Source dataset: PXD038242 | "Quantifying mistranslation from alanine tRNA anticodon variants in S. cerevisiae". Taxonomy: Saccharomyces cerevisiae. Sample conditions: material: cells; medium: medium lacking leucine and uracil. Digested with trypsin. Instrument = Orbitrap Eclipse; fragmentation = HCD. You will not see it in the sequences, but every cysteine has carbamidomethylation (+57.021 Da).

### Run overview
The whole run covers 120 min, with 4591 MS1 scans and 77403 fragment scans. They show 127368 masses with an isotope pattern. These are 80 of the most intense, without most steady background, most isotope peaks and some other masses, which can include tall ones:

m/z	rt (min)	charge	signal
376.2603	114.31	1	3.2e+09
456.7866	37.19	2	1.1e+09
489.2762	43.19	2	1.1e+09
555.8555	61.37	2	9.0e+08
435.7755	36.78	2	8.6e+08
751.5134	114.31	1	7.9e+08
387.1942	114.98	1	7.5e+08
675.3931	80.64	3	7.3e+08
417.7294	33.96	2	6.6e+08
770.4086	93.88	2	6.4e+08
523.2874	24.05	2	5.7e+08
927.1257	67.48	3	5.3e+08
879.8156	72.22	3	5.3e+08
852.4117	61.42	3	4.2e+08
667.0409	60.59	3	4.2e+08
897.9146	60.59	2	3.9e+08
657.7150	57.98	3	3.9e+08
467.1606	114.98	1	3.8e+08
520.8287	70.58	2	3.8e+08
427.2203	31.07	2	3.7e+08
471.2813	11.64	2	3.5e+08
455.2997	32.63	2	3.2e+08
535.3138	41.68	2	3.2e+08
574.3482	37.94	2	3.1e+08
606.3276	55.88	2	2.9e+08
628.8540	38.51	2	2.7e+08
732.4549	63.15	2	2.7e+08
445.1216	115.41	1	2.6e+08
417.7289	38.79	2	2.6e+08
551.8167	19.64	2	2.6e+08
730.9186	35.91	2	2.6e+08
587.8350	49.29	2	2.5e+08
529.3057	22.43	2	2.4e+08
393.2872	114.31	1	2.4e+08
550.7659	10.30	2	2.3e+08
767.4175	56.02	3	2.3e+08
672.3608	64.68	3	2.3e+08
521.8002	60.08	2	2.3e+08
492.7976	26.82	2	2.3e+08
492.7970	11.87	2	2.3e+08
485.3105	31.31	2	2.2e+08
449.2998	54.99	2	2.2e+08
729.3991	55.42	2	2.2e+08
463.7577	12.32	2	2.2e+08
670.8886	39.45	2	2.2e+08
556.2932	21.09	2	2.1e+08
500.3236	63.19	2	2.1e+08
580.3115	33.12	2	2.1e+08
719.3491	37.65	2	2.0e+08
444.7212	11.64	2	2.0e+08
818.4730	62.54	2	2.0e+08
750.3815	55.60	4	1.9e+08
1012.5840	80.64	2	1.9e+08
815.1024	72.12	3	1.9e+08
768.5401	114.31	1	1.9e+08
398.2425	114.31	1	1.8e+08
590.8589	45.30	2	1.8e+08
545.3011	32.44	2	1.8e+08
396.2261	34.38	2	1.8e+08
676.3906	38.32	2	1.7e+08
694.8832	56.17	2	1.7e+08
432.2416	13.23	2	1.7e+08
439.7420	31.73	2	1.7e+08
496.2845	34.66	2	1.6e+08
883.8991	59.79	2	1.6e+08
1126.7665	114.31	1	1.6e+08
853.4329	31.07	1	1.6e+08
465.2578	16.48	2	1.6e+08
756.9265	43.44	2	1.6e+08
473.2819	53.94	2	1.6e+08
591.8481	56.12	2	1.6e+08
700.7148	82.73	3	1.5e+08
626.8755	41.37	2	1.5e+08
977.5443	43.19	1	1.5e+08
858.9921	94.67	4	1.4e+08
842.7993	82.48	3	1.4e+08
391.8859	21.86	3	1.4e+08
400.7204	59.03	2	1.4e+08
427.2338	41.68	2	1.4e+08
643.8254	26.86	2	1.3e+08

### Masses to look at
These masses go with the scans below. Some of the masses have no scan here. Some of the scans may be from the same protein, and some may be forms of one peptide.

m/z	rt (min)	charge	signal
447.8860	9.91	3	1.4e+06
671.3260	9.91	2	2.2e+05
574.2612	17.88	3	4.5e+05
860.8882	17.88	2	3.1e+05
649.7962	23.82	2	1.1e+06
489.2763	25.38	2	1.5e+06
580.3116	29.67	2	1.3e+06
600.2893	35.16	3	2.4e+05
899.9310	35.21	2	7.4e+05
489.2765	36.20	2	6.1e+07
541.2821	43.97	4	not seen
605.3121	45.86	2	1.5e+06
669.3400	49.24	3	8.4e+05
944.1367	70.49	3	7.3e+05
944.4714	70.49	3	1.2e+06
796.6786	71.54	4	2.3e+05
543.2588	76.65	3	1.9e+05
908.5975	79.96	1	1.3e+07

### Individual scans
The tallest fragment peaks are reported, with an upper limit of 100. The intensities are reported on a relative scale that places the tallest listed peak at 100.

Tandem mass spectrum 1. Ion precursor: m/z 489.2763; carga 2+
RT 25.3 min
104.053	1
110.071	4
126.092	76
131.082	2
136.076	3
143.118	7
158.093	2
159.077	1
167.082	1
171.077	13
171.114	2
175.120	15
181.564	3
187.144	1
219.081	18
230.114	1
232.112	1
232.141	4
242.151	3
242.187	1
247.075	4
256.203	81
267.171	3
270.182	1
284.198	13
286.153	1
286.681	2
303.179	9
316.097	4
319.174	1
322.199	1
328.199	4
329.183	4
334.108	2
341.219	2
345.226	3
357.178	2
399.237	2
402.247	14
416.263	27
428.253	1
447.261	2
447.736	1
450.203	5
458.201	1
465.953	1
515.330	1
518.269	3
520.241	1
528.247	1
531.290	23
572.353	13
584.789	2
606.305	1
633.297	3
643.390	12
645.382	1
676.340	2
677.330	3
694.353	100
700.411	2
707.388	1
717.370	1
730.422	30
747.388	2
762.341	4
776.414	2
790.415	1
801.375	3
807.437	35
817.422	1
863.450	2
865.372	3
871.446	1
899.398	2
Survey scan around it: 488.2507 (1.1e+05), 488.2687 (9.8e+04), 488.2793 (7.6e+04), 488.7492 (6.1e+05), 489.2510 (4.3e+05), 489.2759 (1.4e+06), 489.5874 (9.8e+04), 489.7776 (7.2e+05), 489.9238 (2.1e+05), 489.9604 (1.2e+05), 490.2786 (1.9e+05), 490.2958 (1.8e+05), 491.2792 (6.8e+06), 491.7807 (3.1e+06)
Proposed peptide: K(+42.01)LYDAK(+42.01)R (prob. 90%)
From: Nucleoporin POM152 (POM152, P39685)
Fragment matches: Imm-K(ac)-NH3 126.092; Imm-Y 136.076; a1 143.118; y1-NH3 158.093; y1 175.120; internal AK(+42.01) 242.151; a2 256.203; b2-NH3 267.171; b2 284.198; y2-NH3 328.199; y2 345.226; internal DAK(+42.01) 357.178; y3-NH3 399.237; y3 416.263; b3 447.261; internal YDAK(+42.01) 520.241; y4 531.290; y5-H2O 676.340; y5-NH3 677.330; y5 694.353; y6-NH3 790.415; y6 807.437

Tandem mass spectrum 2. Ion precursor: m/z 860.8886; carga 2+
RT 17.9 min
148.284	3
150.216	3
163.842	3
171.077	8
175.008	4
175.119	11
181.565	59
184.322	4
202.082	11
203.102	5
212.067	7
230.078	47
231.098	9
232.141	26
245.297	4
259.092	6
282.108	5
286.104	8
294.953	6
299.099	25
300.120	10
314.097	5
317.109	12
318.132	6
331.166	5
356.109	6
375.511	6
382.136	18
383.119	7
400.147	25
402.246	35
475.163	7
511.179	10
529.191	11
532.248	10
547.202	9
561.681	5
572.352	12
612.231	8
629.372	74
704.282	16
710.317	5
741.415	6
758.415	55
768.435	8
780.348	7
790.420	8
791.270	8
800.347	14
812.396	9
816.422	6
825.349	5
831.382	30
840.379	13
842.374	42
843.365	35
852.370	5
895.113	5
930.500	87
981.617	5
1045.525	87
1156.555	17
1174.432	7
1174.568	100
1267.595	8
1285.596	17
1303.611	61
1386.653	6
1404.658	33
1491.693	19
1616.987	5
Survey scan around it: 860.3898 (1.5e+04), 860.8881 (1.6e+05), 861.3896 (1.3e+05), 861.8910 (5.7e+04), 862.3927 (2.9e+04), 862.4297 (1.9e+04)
Proposed peptide: NDSTEEDATEGK(+42.01)K(+42.01)GR (prob. 90%)
From: Phosphatidylserine decarboxylase proenzyme 1, mitochondrial (PSD1, P39006)
Fragment matches: y1 175.119; a2 202.082; internal TE-CO 203.102; b2-H2O 212.067; b2 230.078; internal TE 231.098; y2 232.141; internal EE 259.092; b3-H2O 299.099; internal STE-H2O 300.120; b3 317.109; internal STE 318.132; b4-H2O 400.147; y3 402.246; b5-H2O 529.191; b5 547.202; y4 572.352; y5 629.372; y6 758.415; b7 791.270; precursor-NH3++ 852.370; y8 930.500; y9 1045.525; y10-H2O 1156.555; y10 1174.568; y11-H2O 1285.596; y11 1303.611; y12-H2O 1386.653; y12 1404.658; y13 1491.693

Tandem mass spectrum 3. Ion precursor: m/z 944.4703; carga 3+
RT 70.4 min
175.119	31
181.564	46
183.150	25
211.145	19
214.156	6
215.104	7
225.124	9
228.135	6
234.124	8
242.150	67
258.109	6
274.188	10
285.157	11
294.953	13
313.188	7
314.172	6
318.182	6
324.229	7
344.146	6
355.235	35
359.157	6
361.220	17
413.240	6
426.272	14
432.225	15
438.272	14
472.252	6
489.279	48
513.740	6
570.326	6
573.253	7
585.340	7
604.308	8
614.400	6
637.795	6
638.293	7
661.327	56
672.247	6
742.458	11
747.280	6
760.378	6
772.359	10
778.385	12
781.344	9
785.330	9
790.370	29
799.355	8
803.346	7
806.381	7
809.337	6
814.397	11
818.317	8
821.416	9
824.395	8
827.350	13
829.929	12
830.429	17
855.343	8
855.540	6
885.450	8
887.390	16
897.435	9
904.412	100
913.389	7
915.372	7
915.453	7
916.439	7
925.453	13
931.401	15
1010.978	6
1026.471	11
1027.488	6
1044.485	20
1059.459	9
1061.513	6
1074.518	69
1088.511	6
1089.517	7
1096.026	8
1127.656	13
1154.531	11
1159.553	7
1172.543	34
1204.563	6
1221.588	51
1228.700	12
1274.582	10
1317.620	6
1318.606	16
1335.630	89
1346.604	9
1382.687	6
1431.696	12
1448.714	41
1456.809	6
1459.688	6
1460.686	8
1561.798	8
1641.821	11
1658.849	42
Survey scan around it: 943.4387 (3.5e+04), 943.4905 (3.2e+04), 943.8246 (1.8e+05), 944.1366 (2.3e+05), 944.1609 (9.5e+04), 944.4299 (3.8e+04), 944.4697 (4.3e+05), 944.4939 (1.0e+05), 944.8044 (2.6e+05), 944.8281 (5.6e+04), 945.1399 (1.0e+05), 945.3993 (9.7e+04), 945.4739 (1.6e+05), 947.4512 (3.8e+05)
Proposed peptide: IQLAGSEDTEQPLLNFK(+42.01)NEGDQSVR as its M+1 isotope (prob. 99%)
From: Phosphatidylserine decarboxylase proenzyme 1, mitochondrial (PSD1, P39006)
Fragment matches: y1 175.119; internal PL-CO 183.150; internal PL 211.145; a2 214.156; b2-NH3 225.124; internal LN 228.135; b2 242.150; internal EQ 258.109; y2 274.188; internal K(+42.01)N 285.157; internal QLA 313.188; internal FK(+42.01) 318.182; internal PLL 324.229; b3 355.235; internal TEQ 359.157; y3 361.220; b4 426.272; internal NFK(+42.01) 432.225; internal PLLN 438.272; y4-NH3 472.252; y4 489.279; b6 570.326; internal PLLNF 585.340; y5 604.308; y6 661.327; y7-H2O 772.359; y7 790.370; b8 814.397; y14-NH3++ 821.416; y14++ 829.929; y14++ M+1 830.429; y15-NH3++ 885.450; y8-NH3 887.390; b9-H2O 897.435; y8 904.412; b10-H2O 1026.471; b10 1044.485; y9 1074.518; b11-H2O 1154.531; b11 1172.543; y10-NH3 1204.563; y10 1221.588; y11-H2O 1317.620; y11-NH3 1318.606; y11 1335.630; b13 1382.687; y12-NH3 1431.696; y12 1448.714; y13 1561.798; y14-NH3 1641.821; y14 1658.849

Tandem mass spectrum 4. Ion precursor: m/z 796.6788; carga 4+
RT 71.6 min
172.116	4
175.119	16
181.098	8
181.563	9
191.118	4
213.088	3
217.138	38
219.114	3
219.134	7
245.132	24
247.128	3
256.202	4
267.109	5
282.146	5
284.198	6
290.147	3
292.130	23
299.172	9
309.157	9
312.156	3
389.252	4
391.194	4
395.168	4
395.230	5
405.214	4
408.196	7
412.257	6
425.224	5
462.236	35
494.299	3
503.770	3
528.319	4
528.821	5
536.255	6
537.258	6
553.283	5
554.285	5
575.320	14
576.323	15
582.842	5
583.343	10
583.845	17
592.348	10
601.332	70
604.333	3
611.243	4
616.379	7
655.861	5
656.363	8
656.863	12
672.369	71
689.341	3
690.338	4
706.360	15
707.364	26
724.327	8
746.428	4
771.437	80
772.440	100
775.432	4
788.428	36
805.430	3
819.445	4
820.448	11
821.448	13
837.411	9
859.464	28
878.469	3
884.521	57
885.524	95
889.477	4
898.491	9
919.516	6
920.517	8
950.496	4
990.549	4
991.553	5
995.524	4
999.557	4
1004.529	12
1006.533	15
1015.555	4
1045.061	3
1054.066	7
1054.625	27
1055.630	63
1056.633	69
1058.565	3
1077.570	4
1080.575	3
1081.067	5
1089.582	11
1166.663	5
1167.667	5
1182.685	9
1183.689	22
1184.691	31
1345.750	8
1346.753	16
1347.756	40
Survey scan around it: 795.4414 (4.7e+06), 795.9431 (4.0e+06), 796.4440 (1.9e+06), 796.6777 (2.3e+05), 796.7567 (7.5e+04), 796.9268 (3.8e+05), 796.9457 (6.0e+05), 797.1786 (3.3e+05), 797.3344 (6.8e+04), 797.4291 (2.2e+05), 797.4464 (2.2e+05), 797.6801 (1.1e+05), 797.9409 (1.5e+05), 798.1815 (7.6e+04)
Proposed peptide: no peptide assigned

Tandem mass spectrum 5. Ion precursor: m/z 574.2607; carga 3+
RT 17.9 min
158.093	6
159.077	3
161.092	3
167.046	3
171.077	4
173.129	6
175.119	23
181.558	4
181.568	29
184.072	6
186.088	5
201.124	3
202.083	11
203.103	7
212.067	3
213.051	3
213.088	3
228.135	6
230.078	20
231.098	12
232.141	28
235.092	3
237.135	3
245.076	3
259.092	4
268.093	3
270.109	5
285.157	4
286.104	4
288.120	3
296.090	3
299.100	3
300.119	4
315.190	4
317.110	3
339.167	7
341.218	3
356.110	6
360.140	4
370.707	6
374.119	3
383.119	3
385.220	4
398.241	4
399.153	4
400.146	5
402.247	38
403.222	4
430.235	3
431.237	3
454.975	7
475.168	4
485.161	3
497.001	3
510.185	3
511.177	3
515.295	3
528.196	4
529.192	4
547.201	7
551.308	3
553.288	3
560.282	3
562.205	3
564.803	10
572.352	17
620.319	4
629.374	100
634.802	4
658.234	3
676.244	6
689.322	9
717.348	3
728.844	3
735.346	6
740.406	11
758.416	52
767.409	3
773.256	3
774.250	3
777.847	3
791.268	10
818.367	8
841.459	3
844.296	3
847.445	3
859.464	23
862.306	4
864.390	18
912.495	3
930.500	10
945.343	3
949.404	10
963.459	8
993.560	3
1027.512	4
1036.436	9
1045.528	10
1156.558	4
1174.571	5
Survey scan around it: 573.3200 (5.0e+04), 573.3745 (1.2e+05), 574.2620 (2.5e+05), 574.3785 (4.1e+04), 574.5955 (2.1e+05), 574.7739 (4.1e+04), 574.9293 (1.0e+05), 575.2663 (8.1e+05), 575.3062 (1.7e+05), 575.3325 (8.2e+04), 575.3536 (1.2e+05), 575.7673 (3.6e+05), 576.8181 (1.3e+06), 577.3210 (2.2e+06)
The same neutral mass as scan 2, in a different charge state and at about the same time. Recurring here: that scan's y2, y3, y4, y5, y6, y8, y9 and y10.
Proposed peptide: NDSTEEDATEGK(+42.01)K(+42.01)GR (prob. 90%)
From: Phosphatidylserine decarboxylase proenzyme 1, mitochondrial (PSD1, P39006)
Fragment matches: y1-NH3 158.093; y1 175.119; a2 202.083; internal TE-CO 203.103; b2-H2O 212.067; b2-NH3 213.051; internal TE-H2O 213.088; internal GK(+42.01) 228.135; b2 230.078; internal TE 231.098; y2 232.141; internal ED 245.076; internal EE 259.092; internal DAT-H2O 270.109; internal DAT 288.120; b3-H2O 299.100; y5++ 315.190; b3 317.110; internal K(+42.01)K(+42.01) 341.218; internal EED-H2O 356.110; internal TEE 360.140; y6-H2O++ 370.707; internal EED 374.119; y3-NH3 385.220; internal GK(+42.01)K(+42.01) 398.241; b4-H2O 400.146; y3 402.247; y7++ 430.235; internal TEED 475.168; b5-H2O 529.192; b5 547.201; y4 572.352; y5 629.374; b6-H2O 658.234; b6 676.244; y6-H2O 740.406; y6 758.416; b7-H2O 773.256; b7-NH3 774.250; b7 791.268; y7-H2O 841.459; b8-H2O 844.296; y7 859.464; b8 862.306; y8-H2O 912.495; y8 930.500; b9-H2O 945.343; y9-H2O 1027.512; y9 1045.528; y10-H2O 1156.558; y10 1174.571

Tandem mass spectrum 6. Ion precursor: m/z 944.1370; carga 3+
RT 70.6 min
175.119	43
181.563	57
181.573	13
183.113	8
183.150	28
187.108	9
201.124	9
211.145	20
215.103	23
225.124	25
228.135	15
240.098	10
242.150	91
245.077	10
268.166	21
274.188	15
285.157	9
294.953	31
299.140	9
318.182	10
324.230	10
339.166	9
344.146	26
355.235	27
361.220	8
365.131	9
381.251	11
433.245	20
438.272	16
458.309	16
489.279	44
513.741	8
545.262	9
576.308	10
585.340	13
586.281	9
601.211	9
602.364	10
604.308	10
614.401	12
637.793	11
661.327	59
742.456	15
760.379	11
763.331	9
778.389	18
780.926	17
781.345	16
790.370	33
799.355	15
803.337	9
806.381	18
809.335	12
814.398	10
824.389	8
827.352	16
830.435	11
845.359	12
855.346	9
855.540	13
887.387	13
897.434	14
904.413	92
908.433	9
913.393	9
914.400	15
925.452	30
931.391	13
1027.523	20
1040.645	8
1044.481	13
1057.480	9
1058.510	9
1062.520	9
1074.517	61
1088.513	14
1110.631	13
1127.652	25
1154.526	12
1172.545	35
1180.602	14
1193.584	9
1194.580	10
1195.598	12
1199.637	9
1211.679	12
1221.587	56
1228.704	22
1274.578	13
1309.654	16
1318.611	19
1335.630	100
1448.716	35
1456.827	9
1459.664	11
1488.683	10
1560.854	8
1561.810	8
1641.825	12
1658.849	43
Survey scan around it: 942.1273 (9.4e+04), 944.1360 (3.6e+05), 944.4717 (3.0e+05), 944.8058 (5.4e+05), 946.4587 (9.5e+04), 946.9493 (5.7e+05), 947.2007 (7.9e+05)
Proposed peptide: IQLAGSEDTEQPLLNFK(+42.01)NEGDQSVR (prob. 99%)
From: Phosphatidylserine decarboxylase proenzyme 1, mitochondrial (PSD1, P39006)
Fragment matches: y1 175.119; internal PL-CO 183.150; internal SV 187.108; internal PL 211.145; b2-NH3 225.124; internal LN 228.135; b2 242.150; internal ED 245.077; y2 274.188; internal K(+42.01)N 285.157; internal FK(+42.01) 318.182; internal PLL 324.230; b3 355.235; y3 361.220; internal PLLN 438.272; y4 489.279; internal PLLNF 585.340; y5 604.308; y6 661.327; y7 790.370; b8 814.398; y8-NH3 887.387; b9-H2O 897.434; y8 904.413; b10 1044.481; y9 1074.517; b11-H2O 1154.526; b11 1172.545; y10 1221.587; y11-NH3 1318.611; y11 1335.630; y12 1448.716; y13 1561.810; y14-NH3 1641.825; y14 1658.849

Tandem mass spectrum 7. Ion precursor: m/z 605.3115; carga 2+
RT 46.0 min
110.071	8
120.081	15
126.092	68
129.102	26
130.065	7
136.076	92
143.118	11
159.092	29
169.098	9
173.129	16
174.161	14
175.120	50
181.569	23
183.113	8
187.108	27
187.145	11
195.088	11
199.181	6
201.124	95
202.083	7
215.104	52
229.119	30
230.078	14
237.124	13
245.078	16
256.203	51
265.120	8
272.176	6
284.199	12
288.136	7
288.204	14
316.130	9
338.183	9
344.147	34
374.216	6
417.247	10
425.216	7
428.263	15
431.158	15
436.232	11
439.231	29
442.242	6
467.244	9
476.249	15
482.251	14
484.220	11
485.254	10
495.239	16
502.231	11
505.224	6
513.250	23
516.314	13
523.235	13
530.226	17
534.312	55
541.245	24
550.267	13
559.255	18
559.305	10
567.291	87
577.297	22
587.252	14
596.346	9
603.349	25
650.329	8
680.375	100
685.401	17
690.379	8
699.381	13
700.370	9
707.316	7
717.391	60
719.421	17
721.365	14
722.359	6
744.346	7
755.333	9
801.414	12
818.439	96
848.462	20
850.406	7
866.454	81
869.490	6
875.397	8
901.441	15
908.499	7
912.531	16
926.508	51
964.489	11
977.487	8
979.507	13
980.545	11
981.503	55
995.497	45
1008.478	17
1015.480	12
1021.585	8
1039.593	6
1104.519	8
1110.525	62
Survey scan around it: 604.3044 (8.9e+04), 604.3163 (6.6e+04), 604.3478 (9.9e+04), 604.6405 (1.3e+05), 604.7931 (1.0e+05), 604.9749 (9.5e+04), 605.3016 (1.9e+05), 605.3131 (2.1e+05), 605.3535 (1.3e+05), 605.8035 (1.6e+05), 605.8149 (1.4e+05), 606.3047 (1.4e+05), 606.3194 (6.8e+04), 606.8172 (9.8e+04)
Proposed peptide: DLYTNSVELR (prob. 99%)
From: Nucleoporin POM152 (POM152, P39685)
Fragment matches: Imm-Y 136.076; y1 175.120; a2 201.124; b2 229.119; y2 288.204; y3 417.247; y8-H2O++ 482.251; y4 516.314; y5 603.349; y6-H2O 699.381; y6-NH3 700.370; y6 717.391; y7-NH3 801.414; y7 818.439; y8 981.503

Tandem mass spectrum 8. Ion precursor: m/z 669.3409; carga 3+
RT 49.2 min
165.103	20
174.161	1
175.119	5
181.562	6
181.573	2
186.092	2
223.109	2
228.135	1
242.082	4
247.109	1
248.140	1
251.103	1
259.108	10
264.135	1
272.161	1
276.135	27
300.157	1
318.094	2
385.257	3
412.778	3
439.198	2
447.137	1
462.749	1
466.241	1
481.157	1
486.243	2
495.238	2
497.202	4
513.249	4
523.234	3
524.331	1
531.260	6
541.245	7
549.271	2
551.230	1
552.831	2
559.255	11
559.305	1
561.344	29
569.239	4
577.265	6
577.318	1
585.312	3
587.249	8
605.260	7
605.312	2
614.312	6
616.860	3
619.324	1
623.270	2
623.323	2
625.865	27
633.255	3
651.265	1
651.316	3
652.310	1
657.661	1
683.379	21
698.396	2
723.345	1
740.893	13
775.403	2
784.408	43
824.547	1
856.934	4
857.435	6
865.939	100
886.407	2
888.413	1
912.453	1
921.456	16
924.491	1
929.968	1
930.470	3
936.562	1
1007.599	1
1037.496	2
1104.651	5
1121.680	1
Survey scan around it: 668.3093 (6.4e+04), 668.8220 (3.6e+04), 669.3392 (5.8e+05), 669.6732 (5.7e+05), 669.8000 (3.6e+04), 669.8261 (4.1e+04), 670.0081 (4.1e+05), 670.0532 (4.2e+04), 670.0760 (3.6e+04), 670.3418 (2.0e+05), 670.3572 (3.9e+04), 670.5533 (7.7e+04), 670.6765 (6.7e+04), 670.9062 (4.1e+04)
Proposed peptide: FQYSDDEPAEK(+42.01)IRPLR (prob. 99%)
From: Nucleoporin POM152 (POM152, P39685)
Fragment matches: y1 175.119; internal YS-CO 223.109; a2 248.140; internal YS 251.103; b2-NH3 259.108; internal EK(+42.01)-CO 272.161; b2 276.135; internal EK(+42.01) 300.157; internal SDD 318.094; y3 385.257; y6++ 412.778; b3 439.198; internal SDDE 447.137; internal YSDD 481.157; y4-NH3 524.331; y9-NH3++ 552.831; y9++ 561.344; y10-H2O++ 616.860; y10++ 625.865; y11++ 683.379; y12++ 740.893; y13-H2O++ 775.403; y13++ 784.408; y6 824.547; y14-H2O++ 856.934; y14-NH3++ 857.435; y14++ 865.939; y15-NH3++ 921.456; y15++ 929.968; y15++ M+1 930.470; y7-NH3 936.562; y8-NH3 1007.599; y9-NH3 1104.651; y9 1121.680

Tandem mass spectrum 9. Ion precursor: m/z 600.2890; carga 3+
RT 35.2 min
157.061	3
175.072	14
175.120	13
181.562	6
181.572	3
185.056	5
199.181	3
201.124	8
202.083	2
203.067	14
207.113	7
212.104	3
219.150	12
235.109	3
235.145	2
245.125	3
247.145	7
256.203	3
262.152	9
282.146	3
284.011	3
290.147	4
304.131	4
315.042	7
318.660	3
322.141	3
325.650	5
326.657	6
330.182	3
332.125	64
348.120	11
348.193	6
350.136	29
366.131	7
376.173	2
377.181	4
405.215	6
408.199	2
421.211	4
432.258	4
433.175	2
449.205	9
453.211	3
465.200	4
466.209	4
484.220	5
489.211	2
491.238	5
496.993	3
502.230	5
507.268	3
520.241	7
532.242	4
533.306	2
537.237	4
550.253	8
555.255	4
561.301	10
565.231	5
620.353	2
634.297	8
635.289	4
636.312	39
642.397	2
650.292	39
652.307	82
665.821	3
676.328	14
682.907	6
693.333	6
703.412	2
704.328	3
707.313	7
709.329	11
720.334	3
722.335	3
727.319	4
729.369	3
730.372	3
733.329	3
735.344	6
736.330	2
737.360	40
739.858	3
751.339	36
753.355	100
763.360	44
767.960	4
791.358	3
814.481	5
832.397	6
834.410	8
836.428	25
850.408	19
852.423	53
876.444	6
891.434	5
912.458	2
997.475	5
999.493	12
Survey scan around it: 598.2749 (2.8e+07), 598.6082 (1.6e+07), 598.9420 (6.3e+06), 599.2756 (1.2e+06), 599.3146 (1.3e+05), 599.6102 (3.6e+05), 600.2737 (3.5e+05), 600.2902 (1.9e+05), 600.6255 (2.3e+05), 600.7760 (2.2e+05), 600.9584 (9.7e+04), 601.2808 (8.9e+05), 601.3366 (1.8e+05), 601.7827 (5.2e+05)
Proposed peptide: SFK(+42.01)STESNISDEK(+42.01)SR (prob. 40%)
From: Nucleoporin POM152 (POM152, P39685), if the peptide is right
Fragment matches: y1 175.120; a2 207.113; b2 235.109; y2-NH3 245.125; y2 262.152; b3 405.215; y3 432.258; y4 561.301; y5 676.328; b6-H2O 704.328; b6 722.335; y6 763.360; b7-H2O 791.358; y7 876.444

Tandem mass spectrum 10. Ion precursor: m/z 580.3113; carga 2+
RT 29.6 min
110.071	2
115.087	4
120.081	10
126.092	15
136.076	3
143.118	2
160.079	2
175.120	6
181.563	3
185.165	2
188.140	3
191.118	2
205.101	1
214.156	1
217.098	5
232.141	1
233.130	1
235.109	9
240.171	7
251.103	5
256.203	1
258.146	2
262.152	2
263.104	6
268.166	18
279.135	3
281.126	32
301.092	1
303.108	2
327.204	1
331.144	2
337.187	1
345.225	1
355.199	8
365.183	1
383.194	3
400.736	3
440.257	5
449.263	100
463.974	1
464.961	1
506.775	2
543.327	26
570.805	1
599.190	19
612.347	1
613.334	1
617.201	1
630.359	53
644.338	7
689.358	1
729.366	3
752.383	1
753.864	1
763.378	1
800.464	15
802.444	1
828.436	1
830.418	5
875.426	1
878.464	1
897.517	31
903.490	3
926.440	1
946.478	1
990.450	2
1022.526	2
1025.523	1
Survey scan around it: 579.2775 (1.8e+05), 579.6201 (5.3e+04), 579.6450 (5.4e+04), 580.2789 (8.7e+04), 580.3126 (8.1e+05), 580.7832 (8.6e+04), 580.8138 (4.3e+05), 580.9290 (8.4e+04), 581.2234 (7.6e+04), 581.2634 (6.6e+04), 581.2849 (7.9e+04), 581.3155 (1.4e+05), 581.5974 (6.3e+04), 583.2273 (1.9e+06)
Proposed peptide: FDPK(+42.01)SPTK(+42.01)R (prob. 90%)
From: Nucleoporin POM152 (POM152, P39685)
Fragment matches: Imm-F 120.081; Imm-K(ac)-NH3 126.092; Imm-K(ac) 143.118; y1 175.120; a2 235.109; internal PK(+42.01)-CO 240.171; internal K(+42.01)S 258.146; b2 263.104; internal PK(+42.01) 268.166; internal PK(+42.01)S-H2O 337.187; y2 345.225; internal PK(+42.01)S 355.199; internal DPK(+42.01) 383.194; y6++ 400.736; y7-H2O++ 440.257; y7++ 449.263; y8++ 506.775; y4 543.327; y5-H2O 612.347; y5-NH3 613.334; y5 630.359; y6 800.464; y7 897.517

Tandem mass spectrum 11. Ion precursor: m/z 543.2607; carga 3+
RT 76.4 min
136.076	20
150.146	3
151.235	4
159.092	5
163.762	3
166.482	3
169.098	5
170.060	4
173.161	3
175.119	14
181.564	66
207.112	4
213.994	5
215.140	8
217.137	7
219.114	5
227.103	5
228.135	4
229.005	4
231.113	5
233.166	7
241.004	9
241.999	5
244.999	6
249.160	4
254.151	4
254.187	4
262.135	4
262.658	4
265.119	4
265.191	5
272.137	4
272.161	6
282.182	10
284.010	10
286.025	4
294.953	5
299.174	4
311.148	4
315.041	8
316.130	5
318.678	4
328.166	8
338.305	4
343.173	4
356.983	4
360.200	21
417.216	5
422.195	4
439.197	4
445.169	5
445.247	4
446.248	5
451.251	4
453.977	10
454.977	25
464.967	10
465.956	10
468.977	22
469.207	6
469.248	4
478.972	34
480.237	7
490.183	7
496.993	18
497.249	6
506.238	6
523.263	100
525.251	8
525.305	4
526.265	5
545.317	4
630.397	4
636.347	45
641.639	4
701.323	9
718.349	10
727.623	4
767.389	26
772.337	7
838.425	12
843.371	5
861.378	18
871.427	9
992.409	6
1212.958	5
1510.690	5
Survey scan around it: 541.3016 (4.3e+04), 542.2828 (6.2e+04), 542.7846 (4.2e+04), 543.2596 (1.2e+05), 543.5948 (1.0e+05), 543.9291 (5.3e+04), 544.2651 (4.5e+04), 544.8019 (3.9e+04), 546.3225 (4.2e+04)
Proposed peptide: WEEPFTAMIYANR (prob. 99%)
From: Phosphatidyl-N-methylethanolamine N-methyltransferase (OPI3, P05375)
Fragment matches: Imm-Y 136.076; Imm-W 159.092; y1 175.119; y4++ 262.135; y2-NH3 272.137; b2 316.130; y5++ 318.678; y3-NH3 343.173; y3 360.200; internal PFTA 417.216; b3 445.169; y4-NH3 506.238; y4 523.263; y5 636.347; y6 767.389; b6-H2O 772.337; y7 838.425; b7-H2O 843.371; b7 861.378

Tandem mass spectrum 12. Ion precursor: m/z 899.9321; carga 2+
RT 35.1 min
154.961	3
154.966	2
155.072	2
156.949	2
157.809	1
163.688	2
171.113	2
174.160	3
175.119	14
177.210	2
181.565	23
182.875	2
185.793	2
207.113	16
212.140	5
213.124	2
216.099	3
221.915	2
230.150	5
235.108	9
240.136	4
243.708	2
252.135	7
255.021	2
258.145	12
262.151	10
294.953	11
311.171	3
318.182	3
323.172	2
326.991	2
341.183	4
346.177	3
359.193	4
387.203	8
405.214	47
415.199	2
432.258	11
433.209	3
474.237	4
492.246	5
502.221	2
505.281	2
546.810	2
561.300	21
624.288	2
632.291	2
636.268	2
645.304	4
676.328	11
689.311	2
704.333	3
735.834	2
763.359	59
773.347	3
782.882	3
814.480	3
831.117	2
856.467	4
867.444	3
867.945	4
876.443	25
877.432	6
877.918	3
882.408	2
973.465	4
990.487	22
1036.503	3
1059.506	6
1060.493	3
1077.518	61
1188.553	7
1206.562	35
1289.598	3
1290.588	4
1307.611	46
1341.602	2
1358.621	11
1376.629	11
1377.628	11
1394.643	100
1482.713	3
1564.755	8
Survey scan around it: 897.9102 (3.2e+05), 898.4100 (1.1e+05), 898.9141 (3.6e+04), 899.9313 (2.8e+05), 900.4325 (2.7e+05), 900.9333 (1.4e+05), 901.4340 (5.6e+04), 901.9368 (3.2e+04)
Proposed peptide: SFK(+42.01)STESNISDEK(+42.01)SR (prob. 90%)
From: Nucleoporin POM152 (POM152, P39685)
Fragment matches: y1 175.119; a2 207.113; internal K(+42.01)S-CO 230.150; b2 235.108; internal K(+42.01)S-H2O 240.136; internal K(+42.01)S 258.145; y2 262.151; internal FK(+42.01) 318.182; internal K(+42.01)ST-H2O 341.183; internal K(+42.01)ST 359.193; b3-H2O 387.203; b3 405.214; y3 432.258; b4-H2O 474.237; b4 492.246; y4 561.300; y11-H2O++ 645.304; y5 676.328; y12-NH3++ 689.311; b6-H2O 704.333; y6 763.359; y13++ 782.882; y7 876.443; y8-NH3 973.465; y8 990.487; b9 1036.503; y9-H2O 1059.506; y9-NH3 1060.493; y9 1077.518; y10-H2O 1188.553; y10 1206.562; y11-H2O 1289.598; y11-NH3 1290.588; y11 1307.611; y12-H2O 1376.629; y12-H2O M+1 1377.628; y12 1394.643; y13 1564.755

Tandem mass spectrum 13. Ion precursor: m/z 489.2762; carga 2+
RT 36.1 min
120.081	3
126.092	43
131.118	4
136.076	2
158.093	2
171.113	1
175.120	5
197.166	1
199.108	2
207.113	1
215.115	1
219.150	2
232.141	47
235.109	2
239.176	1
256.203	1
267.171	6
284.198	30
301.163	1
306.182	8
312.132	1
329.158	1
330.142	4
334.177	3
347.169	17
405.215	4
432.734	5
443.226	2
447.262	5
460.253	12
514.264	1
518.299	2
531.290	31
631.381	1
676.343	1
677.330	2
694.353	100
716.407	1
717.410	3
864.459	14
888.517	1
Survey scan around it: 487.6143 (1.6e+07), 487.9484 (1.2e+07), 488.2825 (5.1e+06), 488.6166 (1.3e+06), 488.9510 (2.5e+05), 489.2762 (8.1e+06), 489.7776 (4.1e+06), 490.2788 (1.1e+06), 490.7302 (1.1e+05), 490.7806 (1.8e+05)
Same precursor as scan 1, but 11 min later. The peaks in common include that scan's b2, b3, y1, y4 and y5.
Proposed peptide: K(+42.01)LYDAK(+42.01)R (prob. 55%); alternatively K(+42.01)LYADK(+42.01)R (prob. 20%); alternatively LK(+42.01)YDAK(+42.01)R (prob. 10%)
From: Nucleoporin POM152 (POM152, P39685), if the peptide is right
Fragment matches for the leading candidate: Imm-K(ac)-NH3 126.092; Imm-Y 136.076; y1-NH3 158.093; y1 175.120; a2 256.203; b2-NH3 267.171; b2 284.198; b3 447.262; y4-NH3 514.264; y4 531.290; y5-H2O 676.343; y5-NH3 677.330; y5 694.353

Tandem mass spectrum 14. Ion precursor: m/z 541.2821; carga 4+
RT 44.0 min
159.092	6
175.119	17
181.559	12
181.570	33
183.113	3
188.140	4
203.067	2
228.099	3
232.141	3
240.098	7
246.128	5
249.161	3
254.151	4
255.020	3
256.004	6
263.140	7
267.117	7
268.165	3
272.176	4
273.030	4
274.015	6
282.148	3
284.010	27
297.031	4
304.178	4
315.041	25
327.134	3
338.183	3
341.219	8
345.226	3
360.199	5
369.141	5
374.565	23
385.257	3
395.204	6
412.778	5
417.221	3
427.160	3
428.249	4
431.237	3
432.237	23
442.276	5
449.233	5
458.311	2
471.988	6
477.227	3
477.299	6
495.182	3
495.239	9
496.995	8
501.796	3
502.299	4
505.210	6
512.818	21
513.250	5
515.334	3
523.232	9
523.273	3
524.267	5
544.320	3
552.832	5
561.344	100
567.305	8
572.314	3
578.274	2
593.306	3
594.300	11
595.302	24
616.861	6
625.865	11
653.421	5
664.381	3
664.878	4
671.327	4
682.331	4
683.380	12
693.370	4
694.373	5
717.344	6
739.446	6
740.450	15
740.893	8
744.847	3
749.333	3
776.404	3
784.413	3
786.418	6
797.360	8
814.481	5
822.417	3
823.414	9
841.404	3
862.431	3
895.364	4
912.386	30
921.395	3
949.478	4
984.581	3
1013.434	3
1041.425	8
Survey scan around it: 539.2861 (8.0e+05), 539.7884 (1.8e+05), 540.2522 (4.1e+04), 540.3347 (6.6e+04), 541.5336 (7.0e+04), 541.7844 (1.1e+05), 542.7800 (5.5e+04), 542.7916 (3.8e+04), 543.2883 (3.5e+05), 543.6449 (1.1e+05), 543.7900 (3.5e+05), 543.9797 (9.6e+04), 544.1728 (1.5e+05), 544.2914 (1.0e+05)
Against scan 8, this peptide measures about 156.10 Da heavier. Shared peaks include that scan's y1, y3, y6++, y9++, y10++, y11++, y12++ and y13++. Shifted by that mass: scan 8's b2 to 432.237 (b3 here), b3 to 595.302 (b4 here).
Proposed peptide: RFQYSDDEPAEK(+42.01)IRPLR (prob. 99%)
From: Nucleoporin POM152 (POM152, P39685)
Fragment matches: y1 175.119; internal SD 203.067; b2 304.178; y9+++ 374.565; y3 385.257; y6++ 412.778; b3 432.237; y7++ 477.299; y8++ 512.818; y13+++ 523.273; y9-NH3++ 552.832; y9++ 561.344; a4 567.305; b4-NH3 578.274; b4 595.302; y10-H2O++ 616.861; y10++ 625.865; b5 682.331; y11++ 683.380; y12++ 740.893; y13++ 784.413; b6 797.360; b7-NH3 895.364; b7 912.386; a8 1013.434; b8 1041.425

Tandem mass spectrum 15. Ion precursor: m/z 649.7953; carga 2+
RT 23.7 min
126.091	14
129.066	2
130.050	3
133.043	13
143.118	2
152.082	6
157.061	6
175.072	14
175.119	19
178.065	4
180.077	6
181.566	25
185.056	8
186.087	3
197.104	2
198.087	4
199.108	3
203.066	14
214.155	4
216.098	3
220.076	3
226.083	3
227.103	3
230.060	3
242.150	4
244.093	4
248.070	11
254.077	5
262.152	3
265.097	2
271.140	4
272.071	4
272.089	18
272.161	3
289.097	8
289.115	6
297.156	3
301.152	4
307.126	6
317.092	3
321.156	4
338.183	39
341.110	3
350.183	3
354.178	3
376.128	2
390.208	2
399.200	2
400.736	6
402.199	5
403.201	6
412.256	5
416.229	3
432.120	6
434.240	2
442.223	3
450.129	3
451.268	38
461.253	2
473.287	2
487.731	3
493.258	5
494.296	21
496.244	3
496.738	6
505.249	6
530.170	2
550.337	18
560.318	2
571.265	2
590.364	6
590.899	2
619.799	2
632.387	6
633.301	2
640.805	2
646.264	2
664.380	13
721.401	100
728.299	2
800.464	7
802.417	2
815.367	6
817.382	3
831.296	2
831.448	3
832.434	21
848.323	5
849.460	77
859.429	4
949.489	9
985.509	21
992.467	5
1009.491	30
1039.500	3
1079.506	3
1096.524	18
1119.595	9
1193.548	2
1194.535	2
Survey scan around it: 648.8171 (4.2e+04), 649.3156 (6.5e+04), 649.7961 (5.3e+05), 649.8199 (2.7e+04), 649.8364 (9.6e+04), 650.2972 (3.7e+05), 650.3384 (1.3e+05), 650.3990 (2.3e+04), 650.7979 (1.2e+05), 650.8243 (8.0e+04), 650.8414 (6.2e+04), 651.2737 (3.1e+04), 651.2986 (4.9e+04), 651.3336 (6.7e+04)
Proposed peptide: DSSCQGNVIYR (prob. 99%)
From: Nucleoporin POM152 (POM152, P39685)
Fragment matches: Imm-C(cam) 133.043; a2 175.072; y1 175.119; b2-H2O 185.056; internal QG 186.087; b2 203.066; internal SC-CO 220.076; internal SC-H2O 230.060; internal SC 248.070; internal GNV 271.140; b3-H2O 272.089; internal CQ 289.097; y2-NH3 321.156; y2 338.183; internal SCQ 376.128; internal QGNV 399.200; b4-H2O 432.120; y3-NH3 434.240; b4 450.129; y3 451.268; y8-NH3++ 496.738; y8++ 505.249; y4 550.337; y5 664.380; y6 721.401; b8-NH3 831.296; y7-NH3 832.434; b8 848.323; y7 849.460; y8-NH3 992.467; y8 1009.491; y9-NH3 1079.506; y9 1096.524

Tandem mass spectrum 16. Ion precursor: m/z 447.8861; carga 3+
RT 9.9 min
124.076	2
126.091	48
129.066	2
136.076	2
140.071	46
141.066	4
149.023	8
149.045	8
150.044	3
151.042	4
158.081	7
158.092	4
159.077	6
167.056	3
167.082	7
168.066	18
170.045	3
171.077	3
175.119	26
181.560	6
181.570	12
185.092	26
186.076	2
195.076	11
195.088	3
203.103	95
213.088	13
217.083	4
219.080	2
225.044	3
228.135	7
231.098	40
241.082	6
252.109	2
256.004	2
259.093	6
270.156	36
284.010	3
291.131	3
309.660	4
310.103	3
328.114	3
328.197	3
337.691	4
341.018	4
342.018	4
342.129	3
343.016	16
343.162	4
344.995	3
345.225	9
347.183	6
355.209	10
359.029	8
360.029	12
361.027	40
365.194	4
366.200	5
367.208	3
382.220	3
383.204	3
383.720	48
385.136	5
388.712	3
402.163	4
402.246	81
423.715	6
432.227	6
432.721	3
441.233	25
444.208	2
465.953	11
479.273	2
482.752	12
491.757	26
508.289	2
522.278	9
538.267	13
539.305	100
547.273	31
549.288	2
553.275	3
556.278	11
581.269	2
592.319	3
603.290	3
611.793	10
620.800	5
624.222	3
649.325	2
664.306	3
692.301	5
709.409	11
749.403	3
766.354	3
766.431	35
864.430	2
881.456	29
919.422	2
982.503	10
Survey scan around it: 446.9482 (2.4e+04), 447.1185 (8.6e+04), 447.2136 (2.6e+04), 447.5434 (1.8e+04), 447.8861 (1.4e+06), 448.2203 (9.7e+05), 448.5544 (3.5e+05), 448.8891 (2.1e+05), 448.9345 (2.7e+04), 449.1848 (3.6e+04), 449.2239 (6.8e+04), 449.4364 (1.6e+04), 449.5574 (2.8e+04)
Proposed peptide: TEETDGK(+42.01)HGK(+42.01)R (prob. 90%)
From: Nucleoporin POM152 (POM152, P39685)
Fragment matches: Imm-K(ac)-NH3 126.091; y1-NH3 158.092; y1 175.119; internal HG 195.088; a2 203.103; b2-H2O 213.088; internal TD 217.083; internal GK(+42.01) 228.135; b2 231.098; internal EE-H2O 241.082; internal EE 259.093; y4++ 270.156; y2-NH3 328.197; b3-H2O 342.129; internal DGK(+42.01) 343.162; y2 345.225; y5++ 355.209; internal GK(+42.01)H 365.194; y6++ 383.720; y3 402.246; y7-H2O++ 432.227; y7-NH3++ 432.721; y7++ 441.233; internal TDGK(+42.01) 444.208; y8-H2O++ 482.752; y8++ 491.757; y4-NH3 522.278; y4 539.305; y9-H2O++ 547.273; y9++ 556.278; y10-H2O++ 611.793; y10++ 620.800; y5 709.409; y6-NH3 749.403; y6 766.431; y7-NH3 864.430; y7 881.456; y8 982.503

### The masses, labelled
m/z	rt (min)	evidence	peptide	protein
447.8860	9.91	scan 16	TEETDGK(+42.01)HGK(+42.01)R	POM152
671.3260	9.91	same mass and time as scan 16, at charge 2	TEETDGK(+42.01)HGK(+42.01)R	POM152
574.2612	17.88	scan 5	NDSTEEDATEGK(+42.01)K(+42.01)GR	PSD1
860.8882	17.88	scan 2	NDSTEEDATEGK(+42.01)K(+42.01)GR	PSD1
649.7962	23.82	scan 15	DSSCQGNVIYR	POM152
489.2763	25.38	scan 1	K(+42.01)LYDAK(+42.01)R	POM152
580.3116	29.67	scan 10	FDPK(+42.01)SPTK(+42.01)R	POM152
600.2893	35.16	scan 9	SFK(+42.01)STESNISDEK(+42.01)SR (only a guess)	POM152, if the peptide is right
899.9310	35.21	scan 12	SFK(+42.01)STESNISDEK(+42.01)SR	POM152
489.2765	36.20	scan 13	K(+42.01)LYDAK(+42.01)R (uncertain)	POM152, if the peptide is right
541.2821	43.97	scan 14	RFQYSDDEPAEK(+42.01)IRPLR	POM152
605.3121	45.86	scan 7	DLYTNSVELR	POM152
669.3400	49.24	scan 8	FQYSDDEPAEK(+42.01)IRPLR	POM152
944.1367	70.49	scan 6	IQLAGSEDTEQPLLNFK(+42.01)NEGDQSVR	PSD1
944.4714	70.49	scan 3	IQLAGSEDTEQPLLNFK(+42.01)NEGDQSVR as its M+1 isotope	PSD1
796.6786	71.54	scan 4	unlabelled	-
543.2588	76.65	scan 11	WEEPFTAMIYANR	OPI3
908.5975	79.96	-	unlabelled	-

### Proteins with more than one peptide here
- Scans 1, 7, 8, 10, 12, 14, 15 and 16: 8 peptides of Nucleoporin POM152 (POM152, P39685). These scans cover residues 41-57, 60-74, 294-303, 525-533, 661-667, 899-909 and 1279-1289 of its 1337 residues. Scans 9 and 13 may belong here too.
- Scans 2, 3, 5 and 6: 2 peptides of Phosphatidylserine decarboxylase proenzyme 1, mitochondrial (PSD1, P39006). These scans cover residues 98-112 and 273-297 of its 500 residues.